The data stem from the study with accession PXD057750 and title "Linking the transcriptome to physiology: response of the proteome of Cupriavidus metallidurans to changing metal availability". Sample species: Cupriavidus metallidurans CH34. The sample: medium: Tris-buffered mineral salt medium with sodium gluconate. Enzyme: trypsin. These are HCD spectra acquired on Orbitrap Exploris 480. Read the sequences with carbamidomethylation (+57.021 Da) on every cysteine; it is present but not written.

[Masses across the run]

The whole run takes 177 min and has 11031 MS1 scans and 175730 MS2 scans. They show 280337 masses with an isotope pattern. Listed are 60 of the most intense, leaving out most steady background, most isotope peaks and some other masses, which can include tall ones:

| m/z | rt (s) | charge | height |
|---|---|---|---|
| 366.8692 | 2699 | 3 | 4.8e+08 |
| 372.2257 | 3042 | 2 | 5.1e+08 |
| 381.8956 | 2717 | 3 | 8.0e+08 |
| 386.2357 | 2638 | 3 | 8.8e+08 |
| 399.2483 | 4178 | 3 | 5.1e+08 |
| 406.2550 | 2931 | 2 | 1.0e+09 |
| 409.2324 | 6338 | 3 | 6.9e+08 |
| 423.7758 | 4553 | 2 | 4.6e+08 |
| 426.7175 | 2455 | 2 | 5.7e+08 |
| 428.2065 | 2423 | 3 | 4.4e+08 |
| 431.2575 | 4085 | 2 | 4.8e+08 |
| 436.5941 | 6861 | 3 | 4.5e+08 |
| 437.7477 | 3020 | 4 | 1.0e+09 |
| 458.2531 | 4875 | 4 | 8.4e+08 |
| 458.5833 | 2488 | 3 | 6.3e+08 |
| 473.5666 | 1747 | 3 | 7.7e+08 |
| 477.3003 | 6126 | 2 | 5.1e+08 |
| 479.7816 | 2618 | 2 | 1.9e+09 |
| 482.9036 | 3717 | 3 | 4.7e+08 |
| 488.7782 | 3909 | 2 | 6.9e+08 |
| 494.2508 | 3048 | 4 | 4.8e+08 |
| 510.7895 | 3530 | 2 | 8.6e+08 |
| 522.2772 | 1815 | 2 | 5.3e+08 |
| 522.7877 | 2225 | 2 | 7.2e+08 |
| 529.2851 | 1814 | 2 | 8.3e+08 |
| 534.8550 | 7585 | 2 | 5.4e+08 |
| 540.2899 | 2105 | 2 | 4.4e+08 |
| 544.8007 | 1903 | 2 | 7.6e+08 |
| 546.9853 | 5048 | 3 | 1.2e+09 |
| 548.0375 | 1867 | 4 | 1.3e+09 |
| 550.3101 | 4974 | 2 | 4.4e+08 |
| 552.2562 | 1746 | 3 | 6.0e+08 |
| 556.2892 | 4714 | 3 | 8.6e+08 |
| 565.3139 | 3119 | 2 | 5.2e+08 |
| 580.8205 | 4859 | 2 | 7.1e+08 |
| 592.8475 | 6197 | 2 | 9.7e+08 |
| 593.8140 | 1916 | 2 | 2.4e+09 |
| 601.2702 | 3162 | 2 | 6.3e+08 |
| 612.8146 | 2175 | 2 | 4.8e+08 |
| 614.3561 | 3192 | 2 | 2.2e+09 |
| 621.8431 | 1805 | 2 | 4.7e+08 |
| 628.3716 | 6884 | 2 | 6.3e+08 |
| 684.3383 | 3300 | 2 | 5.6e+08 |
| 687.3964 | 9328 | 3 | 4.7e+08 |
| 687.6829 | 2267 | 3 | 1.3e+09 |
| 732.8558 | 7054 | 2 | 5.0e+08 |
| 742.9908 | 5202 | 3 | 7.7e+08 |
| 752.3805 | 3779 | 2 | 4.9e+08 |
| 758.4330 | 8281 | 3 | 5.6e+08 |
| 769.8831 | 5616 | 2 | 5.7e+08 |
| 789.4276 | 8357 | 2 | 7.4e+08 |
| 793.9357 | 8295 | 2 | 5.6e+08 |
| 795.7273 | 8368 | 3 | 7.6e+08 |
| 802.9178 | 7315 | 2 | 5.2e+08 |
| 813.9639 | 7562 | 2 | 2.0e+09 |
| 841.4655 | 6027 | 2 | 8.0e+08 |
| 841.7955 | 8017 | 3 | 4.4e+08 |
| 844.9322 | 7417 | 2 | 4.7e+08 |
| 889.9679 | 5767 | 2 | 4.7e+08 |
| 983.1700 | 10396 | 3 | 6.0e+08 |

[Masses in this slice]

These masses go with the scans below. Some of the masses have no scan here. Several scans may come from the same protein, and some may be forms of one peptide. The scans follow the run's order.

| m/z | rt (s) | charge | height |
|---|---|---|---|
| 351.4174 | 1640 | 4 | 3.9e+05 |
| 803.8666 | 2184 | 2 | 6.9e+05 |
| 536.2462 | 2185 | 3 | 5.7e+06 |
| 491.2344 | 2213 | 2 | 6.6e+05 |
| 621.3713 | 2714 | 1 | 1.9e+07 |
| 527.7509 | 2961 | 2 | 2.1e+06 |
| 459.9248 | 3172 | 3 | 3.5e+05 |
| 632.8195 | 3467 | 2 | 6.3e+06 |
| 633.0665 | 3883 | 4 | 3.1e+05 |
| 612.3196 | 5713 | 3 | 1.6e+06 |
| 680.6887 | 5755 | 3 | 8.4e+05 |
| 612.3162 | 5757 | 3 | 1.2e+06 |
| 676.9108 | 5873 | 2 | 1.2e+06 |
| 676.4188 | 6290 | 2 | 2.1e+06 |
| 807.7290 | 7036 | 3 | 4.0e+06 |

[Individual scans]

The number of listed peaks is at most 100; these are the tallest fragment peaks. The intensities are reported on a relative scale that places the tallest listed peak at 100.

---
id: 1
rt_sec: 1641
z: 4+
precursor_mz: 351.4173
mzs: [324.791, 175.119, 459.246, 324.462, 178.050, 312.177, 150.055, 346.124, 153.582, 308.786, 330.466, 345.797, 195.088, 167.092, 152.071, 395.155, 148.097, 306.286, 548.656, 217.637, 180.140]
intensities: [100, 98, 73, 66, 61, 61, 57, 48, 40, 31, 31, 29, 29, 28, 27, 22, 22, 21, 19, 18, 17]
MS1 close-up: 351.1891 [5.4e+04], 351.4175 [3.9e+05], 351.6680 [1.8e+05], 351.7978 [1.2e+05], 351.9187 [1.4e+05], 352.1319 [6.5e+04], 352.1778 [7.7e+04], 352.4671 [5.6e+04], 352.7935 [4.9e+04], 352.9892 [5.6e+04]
Fragment matches: no assignments
Proposed peptide: no reliable match

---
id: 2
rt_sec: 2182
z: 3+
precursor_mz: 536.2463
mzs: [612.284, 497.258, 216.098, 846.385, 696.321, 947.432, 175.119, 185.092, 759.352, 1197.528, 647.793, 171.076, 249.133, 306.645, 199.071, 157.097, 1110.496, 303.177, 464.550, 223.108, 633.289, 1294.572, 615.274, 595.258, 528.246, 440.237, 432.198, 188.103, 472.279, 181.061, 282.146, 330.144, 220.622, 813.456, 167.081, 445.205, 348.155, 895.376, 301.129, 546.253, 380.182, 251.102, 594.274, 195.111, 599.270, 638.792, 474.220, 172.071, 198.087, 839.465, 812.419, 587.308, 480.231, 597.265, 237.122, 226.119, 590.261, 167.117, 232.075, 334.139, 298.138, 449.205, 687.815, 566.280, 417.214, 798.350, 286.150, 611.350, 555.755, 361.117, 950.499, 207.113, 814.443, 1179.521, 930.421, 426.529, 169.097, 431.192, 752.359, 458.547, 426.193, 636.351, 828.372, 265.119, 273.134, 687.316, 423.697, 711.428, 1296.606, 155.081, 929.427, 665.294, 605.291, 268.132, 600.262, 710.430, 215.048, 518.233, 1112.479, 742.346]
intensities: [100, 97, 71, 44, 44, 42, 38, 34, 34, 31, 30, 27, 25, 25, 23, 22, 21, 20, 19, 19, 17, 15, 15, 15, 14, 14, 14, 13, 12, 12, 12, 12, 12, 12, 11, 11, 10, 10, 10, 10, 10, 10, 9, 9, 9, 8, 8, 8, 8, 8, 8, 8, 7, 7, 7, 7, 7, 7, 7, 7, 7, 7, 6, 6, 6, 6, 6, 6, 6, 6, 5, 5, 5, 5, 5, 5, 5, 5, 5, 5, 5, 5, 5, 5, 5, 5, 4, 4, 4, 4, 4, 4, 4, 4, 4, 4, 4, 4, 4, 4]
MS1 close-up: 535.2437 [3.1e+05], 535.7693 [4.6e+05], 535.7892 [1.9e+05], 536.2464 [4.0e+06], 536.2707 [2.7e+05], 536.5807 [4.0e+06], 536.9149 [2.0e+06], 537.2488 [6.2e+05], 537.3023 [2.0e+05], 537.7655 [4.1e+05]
Fragment matches:
| m/z | ion |
|---|---|
| 175.119 | y_1 +R |
| 303.177 | y_2 +Q |
| 440.237 | y_3 +H |
| 220.622 | y_3²⁺ |
| 497.258 | y_4 +G |
| 249.133 | y_4²⁺ |
| 612.284 | y_5 +N[Deamidated] |
| 306.645 | y_5²⁺ |
| 759.352 | y_6 +F |
| 380.182 | y_6²⁺ |
| 846.385 | y_7 +S |
| 423.697 | y_7²⁺ |
| 947.432 | y_8 +T |
| 474.220 | y_8²⁺ |
| 1110.496 | y_9 +Y |
| 555.755 | y_9²⁺ |
| 1197.528 | y_10 +S |
| 599.270 | y_10²⁺ |
| 1294.572 | y_11 +P |
| 647.793 | y_11²⁺ |
| 432.198 | y_11³⁺ |
| 696.321 | y_12²⁺ +P |
| 464.550 | y_12³⁺ |
| 216.098 | b_2 +TN |
| 286.150 | y_2-NH3 |
| 480.231 | y_4-NH3 |
| 595.258 | y_5-NH3 |
| 828.372 | y_7-H2O |
| 929.427 | y_8-H2O |
| 1179.521 | y_10-H2O |
| 590.261 | y_10-H2O²⁺ |
| 638.792 | y_11-H2O²⁺ |
| 687.316 | y_12-H2O²⁺ |
| 198.087 | b_2-H2O |
| 199.071 | b_2-NH3 |
| 188.103 | a_2 |
| 157.097 | internal-PS-CO |
| 167.081 | internal-PS-H2O |
| 167.117 | internal-PP-CO |
| 185.092 | internal-PS |
| 195.111 | internal-PP |
| 223.108 | internal-SY-CO |
| 237.122 | internal-YT-CO |
| 251.102 | internal-SY |
| 265.119 | internal-YT |
| 282.146 | internal-PPS |
| 330.144 | internal-PSY-H2O |
| 348.155 | internal-PSY |
| 445.205 | internal-PPSY |
| 449.205 | internal-PSYT |
| 546.253 | internal-PPSYT |
| 633.289 | internal-PPSYTS |
| 687.815 | y_12-H2O²⁺ 13C |
Proposed peptide: TNPPSYTSFN[Deamidated]GHQR [0.99]

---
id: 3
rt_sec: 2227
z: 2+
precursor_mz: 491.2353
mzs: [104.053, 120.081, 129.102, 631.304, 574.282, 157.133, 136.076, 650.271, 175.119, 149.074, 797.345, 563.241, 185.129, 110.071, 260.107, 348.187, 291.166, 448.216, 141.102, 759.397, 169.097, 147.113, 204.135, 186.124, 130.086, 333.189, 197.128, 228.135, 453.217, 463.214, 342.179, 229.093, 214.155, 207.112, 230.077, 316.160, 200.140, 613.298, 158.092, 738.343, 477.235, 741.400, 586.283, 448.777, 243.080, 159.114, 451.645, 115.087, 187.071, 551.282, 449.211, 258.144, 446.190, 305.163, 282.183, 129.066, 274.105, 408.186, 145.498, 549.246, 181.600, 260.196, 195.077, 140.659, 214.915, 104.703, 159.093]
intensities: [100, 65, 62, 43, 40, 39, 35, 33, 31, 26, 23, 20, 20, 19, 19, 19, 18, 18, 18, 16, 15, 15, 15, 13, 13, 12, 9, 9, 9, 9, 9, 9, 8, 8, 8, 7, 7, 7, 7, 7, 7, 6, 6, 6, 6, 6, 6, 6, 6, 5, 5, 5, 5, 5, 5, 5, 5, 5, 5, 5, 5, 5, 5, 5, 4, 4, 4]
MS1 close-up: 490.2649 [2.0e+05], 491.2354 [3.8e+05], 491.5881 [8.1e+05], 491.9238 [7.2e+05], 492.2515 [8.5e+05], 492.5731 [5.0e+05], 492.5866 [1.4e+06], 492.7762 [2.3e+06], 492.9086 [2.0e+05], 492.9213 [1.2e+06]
Fragment matches:
| m/z | ion |
|---|---|
| 175.119 | y_1 +R |
| 333.189 | y_3 +AS |
| 448.216 | y_4 +D |
| 563.241 | y_5 +N[Deamidated] |
| 650.271 | y_6 +S |
| 797.345 | y_7 +F |
| 185.129 | b_2 +AL |
| 158.092 | y_1-NH3 |
| 316.160 | y_3-NH3 |
| 157.133 | a_2 |
| 274.105 | internal-DAS |
| 120.081 | F immonium |
Proposed peptide: ALFSN[Deamidated]DASR [0.99]

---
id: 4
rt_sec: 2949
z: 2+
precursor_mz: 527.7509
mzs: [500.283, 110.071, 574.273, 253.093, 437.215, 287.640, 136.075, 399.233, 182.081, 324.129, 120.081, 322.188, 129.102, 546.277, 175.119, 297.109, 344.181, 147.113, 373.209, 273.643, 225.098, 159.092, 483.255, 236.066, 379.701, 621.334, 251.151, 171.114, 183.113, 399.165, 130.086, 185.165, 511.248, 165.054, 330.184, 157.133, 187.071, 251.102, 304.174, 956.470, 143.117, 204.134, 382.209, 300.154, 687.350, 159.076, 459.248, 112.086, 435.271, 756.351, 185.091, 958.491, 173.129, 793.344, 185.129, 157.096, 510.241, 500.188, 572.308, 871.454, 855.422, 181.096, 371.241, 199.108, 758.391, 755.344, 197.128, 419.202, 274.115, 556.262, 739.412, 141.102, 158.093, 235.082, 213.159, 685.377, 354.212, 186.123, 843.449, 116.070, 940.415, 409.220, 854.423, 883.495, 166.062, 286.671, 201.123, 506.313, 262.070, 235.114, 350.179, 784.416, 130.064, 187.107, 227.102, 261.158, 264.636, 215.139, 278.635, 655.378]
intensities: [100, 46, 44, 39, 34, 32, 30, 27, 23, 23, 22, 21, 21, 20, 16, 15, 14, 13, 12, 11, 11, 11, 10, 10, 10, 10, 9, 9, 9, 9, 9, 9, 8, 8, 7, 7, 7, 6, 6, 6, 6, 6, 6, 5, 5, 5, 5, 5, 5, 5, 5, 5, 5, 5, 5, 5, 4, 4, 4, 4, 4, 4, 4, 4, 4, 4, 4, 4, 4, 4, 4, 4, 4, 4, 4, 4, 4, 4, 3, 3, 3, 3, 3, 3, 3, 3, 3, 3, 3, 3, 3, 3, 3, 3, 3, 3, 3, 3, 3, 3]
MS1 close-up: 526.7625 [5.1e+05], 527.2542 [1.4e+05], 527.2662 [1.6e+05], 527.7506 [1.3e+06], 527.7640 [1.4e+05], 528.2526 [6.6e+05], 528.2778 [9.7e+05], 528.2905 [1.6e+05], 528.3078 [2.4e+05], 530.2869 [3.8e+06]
Fragment matches:
| m/z | ion |
|---|---|
| 182.081 | y_1 +Y |
| 297.109 | y_2 +D |
| 253.093 | b_2 +DH |
| 324.129 | b_3 +A |
| 437.215 | b_4 +L |
| 574.273 | b_5 +H |
| 287.640 | b_5²⁺ |
| 687.350 | b_6 +L |
| 344.181 | b_6²⁺ |
| 758.391 | b_7 +A |
| 379.701 | b_7²⁺ |
| 235.082 | b_2-H2O |
| 419.202 | b_4-H2O |
| 556.262 | b_5-H2O |
| 278.635 | b_5-H2O²⁺ |
| 225.098 | a_2 |
| 409.220 | a_4 |
| 546.277 | a_5 |
| 300.154 | internal-LAD |
| 322.188 | internal-HAL |
| 435.271 | internal-ALHL |
| 459.248 | internal-HALH |
| 110.071 | H immonium |
| 136.075 | Y immonium |
Proposed peptide: DHALHLADY [0.95]

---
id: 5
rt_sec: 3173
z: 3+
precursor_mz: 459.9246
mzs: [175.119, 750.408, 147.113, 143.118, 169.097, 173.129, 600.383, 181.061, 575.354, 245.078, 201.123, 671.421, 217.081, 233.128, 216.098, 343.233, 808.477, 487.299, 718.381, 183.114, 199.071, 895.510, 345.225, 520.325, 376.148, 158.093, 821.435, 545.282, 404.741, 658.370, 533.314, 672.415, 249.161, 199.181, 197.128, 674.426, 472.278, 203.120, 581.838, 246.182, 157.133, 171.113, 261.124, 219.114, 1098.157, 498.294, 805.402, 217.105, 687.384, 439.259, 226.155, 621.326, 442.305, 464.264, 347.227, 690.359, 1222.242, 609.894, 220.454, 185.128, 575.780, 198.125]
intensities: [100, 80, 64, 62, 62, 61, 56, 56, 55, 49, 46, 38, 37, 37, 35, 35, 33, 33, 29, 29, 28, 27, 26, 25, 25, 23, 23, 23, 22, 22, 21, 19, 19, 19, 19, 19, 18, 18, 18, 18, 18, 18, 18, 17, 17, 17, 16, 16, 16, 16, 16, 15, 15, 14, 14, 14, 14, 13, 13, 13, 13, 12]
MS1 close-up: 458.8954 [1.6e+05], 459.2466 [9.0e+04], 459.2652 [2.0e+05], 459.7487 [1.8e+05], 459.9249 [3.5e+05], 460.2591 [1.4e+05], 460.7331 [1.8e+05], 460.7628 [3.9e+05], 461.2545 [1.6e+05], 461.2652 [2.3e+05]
Fragment matches:
| m/z | ion |
|---|---|
| 175.119 | y_1 +R |
| 487.299 | y_4 +AQL |
| 600.383 | y_5 +L |
| 671.421 | y_6 +A |
| 808.477 | y_7 +H |
| 404.741 | y_7²⁺ |
| 895.510 | y_8 +S |
| 533.314 | y_10²⁺ +AV |
| 581.838 | y_11²⁺ +P |
| 216.098 | b_2 +SQ |
| 158.093 | y_1-NH3 |
| 439.259 | y_8-H2O²⁺ |
| 199.071 | b_2-NH3 |
Proposed peptide: SQPAVSHALAQLR [0.99]

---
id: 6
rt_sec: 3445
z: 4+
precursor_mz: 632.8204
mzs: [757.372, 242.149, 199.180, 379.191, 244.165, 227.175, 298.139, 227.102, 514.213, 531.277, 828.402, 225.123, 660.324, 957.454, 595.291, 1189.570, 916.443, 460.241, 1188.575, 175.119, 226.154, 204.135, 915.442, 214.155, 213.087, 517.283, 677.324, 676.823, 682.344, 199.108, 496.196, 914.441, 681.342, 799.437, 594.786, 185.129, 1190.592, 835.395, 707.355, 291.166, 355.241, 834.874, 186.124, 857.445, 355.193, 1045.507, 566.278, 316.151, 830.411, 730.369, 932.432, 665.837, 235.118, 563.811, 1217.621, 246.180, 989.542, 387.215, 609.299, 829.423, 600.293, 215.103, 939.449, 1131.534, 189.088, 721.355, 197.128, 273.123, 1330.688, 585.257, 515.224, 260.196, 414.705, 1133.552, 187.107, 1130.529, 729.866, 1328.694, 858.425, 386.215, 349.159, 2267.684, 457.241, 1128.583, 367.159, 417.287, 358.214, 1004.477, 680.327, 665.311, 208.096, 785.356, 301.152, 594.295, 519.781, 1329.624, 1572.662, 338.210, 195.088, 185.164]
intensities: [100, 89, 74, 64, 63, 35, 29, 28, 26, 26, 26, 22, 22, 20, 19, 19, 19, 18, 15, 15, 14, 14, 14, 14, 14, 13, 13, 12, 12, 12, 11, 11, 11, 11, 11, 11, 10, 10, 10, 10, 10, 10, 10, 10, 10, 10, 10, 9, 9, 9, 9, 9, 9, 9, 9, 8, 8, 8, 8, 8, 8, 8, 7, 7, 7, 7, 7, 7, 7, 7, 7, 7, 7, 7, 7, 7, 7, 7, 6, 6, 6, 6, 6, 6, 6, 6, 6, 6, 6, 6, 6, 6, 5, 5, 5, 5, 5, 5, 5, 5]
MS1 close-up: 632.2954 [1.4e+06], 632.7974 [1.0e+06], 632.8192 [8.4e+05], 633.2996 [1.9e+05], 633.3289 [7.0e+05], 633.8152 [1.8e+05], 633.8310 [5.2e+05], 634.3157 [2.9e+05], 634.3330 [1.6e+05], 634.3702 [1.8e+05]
Fragment matches:
| m/z | ion |
|---|---|
| 244.165 | y_2 +PK |
| 187.107 | y_3²⁺ +E |
| 460.241 | y_4 +S |
| 531.277 | y_5 +A |
| 660.324 | y_6 +E |
| 757.372 | y_7 +P |
| 379.191 | y_7²⁺ |
| 828.402 | y_8 +A |
| 414.705 | y_8²⁺ |
| 957.454 | y_9 +E |
| 242.149 | b_2 +LQ |
| 355.241 | b_3 +L |
| 1330.688 | b_12 |
| 665.837 | b_12²⁺ |
| 729.866 | b_14²⁺ +AG |
| 226.154 | y_2-H2O |
| 355.193 | y_3-H2O |
| 939.449 | y_9-H2O |
| 225.123 | b_2-NH3 |
| 338.210 | b_3-NH3 |
| 721.355 | b_14-NH3²⁺ |
| 214.155 | a_2 |
| 298.139 | internal-EAP |
| 349.159 | internal-PHN |
| 514.213 | internal-PEASE |
| 730.369 | b_14²⁺ 13C |
Proposed peptide: LQLATPHNKDPDAGLEAPEASEPK [0.99]

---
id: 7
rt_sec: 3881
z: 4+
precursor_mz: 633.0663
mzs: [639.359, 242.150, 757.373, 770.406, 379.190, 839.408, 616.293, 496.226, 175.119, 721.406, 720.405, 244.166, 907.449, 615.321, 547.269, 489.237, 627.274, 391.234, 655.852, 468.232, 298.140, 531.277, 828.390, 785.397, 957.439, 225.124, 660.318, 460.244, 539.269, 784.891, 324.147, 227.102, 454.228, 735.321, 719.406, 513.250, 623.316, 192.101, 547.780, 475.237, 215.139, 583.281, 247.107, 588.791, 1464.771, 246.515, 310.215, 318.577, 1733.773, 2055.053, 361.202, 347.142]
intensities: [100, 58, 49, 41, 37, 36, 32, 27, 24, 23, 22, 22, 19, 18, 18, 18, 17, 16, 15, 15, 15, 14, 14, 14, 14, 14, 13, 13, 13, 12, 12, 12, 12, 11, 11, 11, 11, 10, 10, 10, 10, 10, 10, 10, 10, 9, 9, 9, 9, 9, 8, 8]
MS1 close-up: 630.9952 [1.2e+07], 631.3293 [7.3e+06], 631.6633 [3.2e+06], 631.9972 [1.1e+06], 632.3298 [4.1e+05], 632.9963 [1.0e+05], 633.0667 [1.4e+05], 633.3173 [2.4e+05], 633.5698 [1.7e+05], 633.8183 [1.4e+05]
Compared with scan 6, this peptide measures about 0.98 Da heavier. The peaks in common include scan 6's b_2, y_2, y_4, y_5, y_6, y_7, y_7²⁺ and y_9.
Fragment matches:
| m/z | ion |
|---|---|
| 244.166 | y_2 +PK |
| 460.244 | y_4 +SE |
| 531.277 | y_5 +A |
| 660.318 | y_6 +E |
| 757.373 | y_7 +P |
| 379.190 | y_7²⁺ |
| 957.439 | y_9 +EA |
| 242.150 | b_2 +LQ |
| 468.232 | b_13³⁺ |
| 225.124 | b_2-NH3 |
| 298.140 | internal-EAP |
| 454.228 | internal-PDAGL |
Proposed peptide: LQLATPHN[Deamidated]KDPDAGLEAPEASEPK [0.90]

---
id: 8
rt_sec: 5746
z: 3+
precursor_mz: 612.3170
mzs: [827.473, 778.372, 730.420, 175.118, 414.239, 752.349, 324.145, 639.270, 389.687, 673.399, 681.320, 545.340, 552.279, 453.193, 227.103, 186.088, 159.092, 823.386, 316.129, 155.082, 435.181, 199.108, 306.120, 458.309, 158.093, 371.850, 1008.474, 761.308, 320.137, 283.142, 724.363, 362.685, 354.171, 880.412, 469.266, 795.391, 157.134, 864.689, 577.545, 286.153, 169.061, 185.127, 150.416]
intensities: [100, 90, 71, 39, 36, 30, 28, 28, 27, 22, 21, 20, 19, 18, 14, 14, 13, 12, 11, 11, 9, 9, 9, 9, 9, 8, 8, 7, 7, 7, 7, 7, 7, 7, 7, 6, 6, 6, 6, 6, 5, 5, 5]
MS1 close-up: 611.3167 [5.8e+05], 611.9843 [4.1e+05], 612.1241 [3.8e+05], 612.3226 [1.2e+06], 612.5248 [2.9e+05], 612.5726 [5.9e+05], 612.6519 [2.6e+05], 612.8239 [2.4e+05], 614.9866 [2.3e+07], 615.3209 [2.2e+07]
Fragment matches:
| m/z | ion |
|---|---|
| 175.118 | y_1 +R |
| 458.309 | y_4 +VAL |
| 545.340 | y_5 +S |
| 673.399 | y_7 +GA |
| 730.420 | y_8 +G |
| 827.473 | y_9 +P |
| 414.239 | y_9²⁺ |
| 324.145 | b_2 +HW |
| 453.193 | b_3 +E |
| 639.270 | b_4 +W |
| 320.137 | b_4²⁺ |
| 752.349 | b_5 +L |
| 823.386 | b_6 +A |
| 880.412 | b_7 +G |
| 1008.474 | b_8 +Q |
| 158.093 | y_1-NH3 |
| 469.266 | y_10-H2O²⁺ |
| 435.181 | b_3-H2O |
| 795.391 | a_6 |
| 155.082 | internal-PG |
| 157.134 | internal-LA-CO |
| 185.127 | internal-LA |
| 186.088 | internal-GQ |
| 283.142 | internal-GQP |
| 316.129 | internal-WE |
| 159.092 | W immonium |
Proposed peptide: HWEWLAGQPGGASVALR [0.99]

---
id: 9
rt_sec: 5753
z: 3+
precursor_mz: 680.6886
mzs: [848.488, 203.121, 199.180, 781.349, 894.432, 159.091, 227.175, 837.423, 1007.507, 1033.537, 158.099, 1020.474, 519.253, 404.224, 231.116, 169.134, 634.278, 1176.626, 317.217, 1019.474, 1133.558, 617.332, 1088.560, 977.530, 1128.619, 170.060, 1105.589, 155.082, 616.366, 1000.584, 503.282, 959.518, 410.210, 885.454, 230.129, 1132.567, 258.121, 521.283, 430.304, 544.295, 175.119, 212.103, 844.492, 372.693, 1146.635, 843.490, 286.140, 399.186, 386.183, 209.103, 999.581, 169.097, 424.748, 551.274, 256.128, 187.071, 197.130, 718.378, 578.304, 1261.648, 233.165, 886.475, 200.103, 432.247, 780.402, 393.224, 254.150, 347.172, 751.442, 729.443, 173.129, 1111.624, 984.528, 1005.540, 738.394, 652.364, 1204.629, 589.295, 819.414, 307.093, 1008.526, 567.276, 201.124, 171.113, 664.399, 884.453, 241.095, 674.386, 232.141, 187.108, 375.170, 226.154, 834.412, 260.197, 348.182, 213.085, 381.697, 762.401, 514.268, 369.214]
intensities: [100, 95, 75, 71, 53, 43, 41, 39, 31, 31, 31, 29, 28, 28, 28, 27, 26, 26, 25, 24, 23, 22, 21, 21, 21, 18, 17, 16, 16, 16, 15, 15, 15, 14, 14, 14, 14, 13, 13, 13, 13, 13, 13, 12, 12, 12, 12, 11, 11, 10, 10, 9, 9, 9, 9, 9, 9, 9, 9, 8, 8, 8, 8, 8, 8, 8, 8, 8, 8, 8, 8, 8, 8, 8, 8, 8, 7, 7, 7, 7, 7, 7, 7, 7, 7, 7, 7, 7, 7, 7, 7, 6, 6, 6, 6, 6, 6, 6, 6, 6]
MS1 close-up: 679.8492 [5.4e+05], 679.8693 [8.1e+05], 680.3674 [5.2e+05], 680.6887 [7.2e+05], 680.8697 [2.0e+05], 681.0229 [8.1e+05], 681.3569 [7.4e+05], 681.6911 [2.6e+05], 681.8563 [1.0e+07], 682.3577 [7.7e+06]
Fragment matches:
| m/z | ion |
|---|---|
| 175.119 | y_1 +R |
| 232.141 | y_2 +G |
| 404.224 | y_4 +AT |
| 519.253 | y_5 +D |
| 634.278 | y_6 +D |
| 781.349 | y_7 +F |
| 894.432 | y_8 +I |
| 1007.507 | y_9 +L |
| 209.103 | b_2 +HA |
| 393.224 | b_4 +LA |
| 521.283 | b_5 +Q |
| 578.304 | b_6 +G |
| 780.402 | b_8 +TT |
| 837.423 | b_9 +G |
| 1033.537 | b_11 +PV |
| 1146.635 | b_12 +L |
| 381.697 | b_8-H2O²⁺ |
| 819.414 | b_9-H2O |
| 410.210 | b_9-H2O²⁺ |
| 1128.619 | b_12-H2O |
| 254.150 | internal-GPV |
| 256.128 | internal-TGP |
Proposed peptide: HALAQGTTGPVLIFDDATGR [0.99]

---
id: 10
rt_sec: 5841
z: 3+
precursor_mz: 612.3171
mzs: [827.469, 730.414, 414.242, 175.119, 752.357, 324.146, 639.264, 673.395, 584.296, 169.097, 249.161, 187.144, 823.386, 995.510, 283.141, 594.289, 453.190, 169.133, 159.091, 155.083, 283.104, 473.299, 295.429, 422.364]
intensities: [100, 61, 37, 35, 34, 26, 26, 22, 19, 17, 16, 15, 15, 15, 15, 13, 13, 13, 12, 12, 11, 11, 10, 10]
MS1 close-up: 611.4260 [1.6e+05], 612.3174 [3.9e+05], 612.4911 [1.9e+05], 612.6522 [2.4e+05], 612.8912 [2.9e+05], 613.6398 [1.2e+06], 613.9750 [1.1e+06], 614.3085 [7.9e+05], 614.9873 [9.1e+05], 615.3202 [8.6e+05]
The same precursor as scan 8, but 2 min later. Recurring here: scan 8's b_4, b_5, b_6, y_1, y_7, y_8, y_9 and y_9²⁺.
Fragment matches:
| m/z | ion |
|---|---|
| 175.119 | y_1 +R |
| 673.395 | y_7 |
| 730.414 | y_8 +G |
| 827.469 | y_9 +P |
| 414.242 | y_9²⁺ |
| 324.146 | b_2 +HW |
| 453.190 | b_3 +E |
| 639.264 | b_4 +W |
| 752.357 | b_5 +L |
| 823.386 | b_6 +A |
| 995.510 | y_11-NH3 |
| 155.083 | internal-PG |
| 283.141 | internal-GQP |
| 159.091 | W immonium |
Proposed peptide: HWEWLAGQPGGASVALR [0.99]

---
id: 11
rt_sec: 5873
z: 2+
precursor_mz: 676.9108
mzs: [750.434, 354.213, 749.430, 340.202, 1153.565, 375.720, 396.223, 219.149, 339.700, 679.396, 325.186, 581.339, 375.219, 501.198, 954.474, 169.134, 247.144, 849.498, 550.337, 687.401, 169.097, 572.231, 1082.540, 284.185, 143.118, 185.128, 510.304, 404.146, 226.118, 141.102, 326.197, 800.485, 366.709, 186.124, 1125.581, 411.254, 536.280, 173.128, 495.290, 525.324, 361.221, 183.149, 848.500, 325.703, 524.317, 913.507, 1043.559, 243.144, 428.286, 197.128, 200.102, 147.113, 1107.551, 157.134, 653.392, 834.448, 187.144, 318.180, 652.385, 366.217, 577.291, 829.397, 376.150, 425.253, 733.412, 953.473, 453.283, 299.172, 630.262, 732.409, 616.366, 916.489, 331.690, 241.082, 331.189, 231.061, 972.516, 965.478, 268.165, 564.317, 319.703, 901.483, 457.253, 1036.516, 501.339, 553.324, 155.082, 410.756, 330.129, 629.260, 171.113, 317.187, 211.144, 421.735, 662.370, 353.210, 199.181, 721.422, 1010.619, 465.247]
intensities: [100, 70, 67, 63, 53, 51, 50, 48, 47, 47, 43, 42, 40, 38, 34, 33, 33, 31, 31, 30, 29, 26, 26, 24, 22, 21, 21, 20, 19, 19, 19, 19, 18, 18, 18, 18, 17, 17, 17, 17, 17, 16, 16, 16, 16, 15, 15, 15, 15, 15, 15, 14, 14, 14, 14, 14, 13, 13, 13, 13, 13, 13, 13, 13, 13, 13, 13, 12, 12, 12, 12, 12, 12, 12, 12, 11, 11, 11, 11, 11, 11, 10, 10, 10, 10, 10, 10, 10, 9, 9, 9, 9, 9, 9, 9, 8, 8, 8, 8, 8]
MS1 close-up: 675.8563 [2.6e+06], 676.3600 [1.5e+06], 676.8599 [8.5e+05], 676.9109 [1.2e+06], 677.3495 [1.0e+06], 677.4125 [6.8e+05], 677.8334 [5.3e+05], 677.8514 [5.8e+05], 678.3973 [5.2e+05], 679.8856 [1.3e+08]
Fragment matches:
| m/z | ion |
|---|---|
| 147.113 | y_1 +K |
| 501.339 | y_5 |
| 616.366 | y_6 +N[Deamidated] |
| 687.401 | y_7 +A |
| 800.485 | y_8 +L |
| 1010.619 | y_10 +PL |
| 185.128 | b_2 +IA |
| 268.165 | b_3-H2O |
| 325.186 | b_4-H2O |
| 157.134 | a_2 |
Proposed peptide: IATGPLLAN[Deamidated]ALAVK [0.90]

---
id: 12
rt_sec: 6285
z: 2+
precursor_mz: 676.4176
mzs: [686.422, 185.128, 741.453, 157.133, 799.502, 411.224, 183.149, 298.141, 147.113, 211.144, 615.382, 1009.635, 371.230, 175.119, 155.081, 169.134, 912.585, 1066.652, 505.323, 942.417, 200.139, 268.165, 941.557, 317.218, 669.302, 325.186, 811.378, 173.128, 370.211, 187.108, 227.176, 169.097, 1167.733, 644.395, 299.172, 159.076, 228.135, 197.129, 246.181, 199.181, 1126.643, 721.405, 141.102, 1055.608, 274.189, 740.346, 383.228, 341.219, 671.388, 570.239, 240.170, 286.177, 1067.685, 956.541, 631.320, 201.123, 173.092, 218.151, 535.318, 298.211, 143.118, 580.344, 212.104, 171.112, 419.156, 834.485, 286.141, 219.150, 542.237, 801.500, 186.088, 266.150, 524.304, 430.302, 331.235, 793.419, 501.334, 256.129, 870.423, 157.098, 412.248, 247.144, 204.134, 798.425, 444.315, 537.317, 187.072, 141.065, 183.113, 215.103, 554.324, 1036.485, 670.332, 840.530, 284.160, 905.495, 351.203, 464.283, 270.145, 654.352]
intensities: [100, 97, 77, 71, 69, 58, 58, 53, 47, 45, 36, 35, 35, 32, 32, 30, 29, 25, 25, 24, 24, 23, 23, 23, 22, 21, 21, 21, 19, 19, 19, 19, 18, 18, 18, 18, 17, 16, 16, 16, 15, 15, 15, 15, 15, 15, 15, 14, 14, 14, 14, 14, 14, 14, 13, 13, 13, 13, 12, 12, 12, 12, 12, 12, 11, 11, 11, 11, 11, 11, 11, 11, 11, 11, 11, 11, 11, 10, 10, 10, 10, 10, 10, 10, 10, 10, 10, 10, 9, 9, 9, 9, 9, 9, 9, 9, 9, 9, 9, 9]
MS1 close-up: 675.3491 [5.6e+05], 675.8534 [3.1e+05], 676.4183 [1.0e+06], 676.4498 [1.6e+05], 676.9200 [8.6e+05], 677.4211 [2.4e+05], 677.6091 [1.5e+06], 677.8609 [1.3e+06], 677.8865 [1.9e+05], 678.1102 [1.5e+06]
Relative to scan 11, the neutral mass is about 0.99 Da lighter. Recurring here: scan 11's b_2, y_1 and y_5. Shifted by that mass: scan 11's y_6 to 615.382, y_7 to 686.422, y_8 to 799.502, y_10 to 1009.635.
Fragment matches:
| m/z | ion |
|---|---|
| 147.113 | y_1 +K |
| 246.181 | y_2 +V |
| 317.218 | y_3 +A |
| 430.302 | y_4 +L |
| 501.334 | y_5 +A |
| 615.382 | y_6 +N |
| 686.422 | y_7 +A |
| 799.502 | y_8 +L |
| 912.585 | y_9 +L |
| 1009.635 | y_10 +P |
| 505.323 | y_10²⁺ |
| 1066.652 | y_11 +G |
| 185.128 | b_2 +IA |
| 286.177 | b_3 +T |
| 268.165 | b_3-H2O |
| 325.186 | b_4-H2O |
| 535.318 | b_6-H2O |
| 157.133 | a_2 |
| 256.129 | internal-TGP |
| 298.211 | internal-LLA |
| 299.172 | internal-LAN |
| 370.211 | internal-LANA |
| 580.344 | internal-PLLANA |
Proposed peptide: IATGPLLANALAVK [0.99]

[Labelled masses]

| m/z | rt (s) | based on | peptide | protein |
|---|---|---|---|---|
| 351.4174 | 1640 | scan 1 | unknown | - |
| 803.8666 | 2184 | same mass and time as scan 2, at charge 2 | TNPPSYTSFN[Deamidated]GHQR | DUF2239 family protein (Q1LN24) |
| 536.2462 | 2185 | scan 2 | TNPPSYTSFN[Deamidated]GHQR | DUF2239 family protein (Q1LN24) |
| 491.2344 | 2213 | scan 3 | ALFSN[Deamidated]DASR | DUF2239 family protein (Q1LN24) |
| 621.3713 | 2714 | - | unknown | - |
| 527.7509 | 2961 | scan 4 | DHALHLADY | DUF2239 family protein (Q1LN24) |
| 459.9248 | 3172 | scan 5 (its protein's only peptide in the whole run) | SQPAVSHALAQLR | Transcriptional regulator, LysR family (Q1LCM2) (rests on one peptide) |
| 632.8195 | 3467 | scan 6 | LQLATPHNKDPDAGLEAPEASEPK | DUF2239 family protein (Q1LN24) |
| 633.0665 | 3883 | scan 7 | LQLATPHN[Deamidated]KDPDAGLEAPEASEPK | DUF2239 family protein (Q1LN24) |
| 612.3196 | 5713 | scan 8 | HWEWLAGQPGGASVALR | DUF2239 family protein (Q1LN24) |
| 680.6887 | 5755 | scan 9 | HALAQGTTGPVLIFDDATGR | DUF2239 family protein (Q1LN24) |
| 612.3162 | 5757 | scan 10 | HWEWLAGQPGGASVALR | DUF2239 family protein (Q1LN24) |
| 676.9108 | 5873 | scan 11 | IATGPLLAN[Deamidated]ALAVK | DUF2239 family protein (Q1LN24) |
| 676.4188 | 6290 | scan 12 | IATGPLLANALAVK | DUF2239 family protein (Q1LN24) |
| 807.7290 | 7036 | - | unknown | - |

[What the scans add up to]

- Scans 2, 3, 4, 6, 7, 8, 9, 10, 11 and 12: 7 peptides of DUF2239 family protein (Rmet_1569, Q1LN24). These scans cover residues 2-49, 66-89, 109-125, 168-176 and 190-198 of its 198 residues.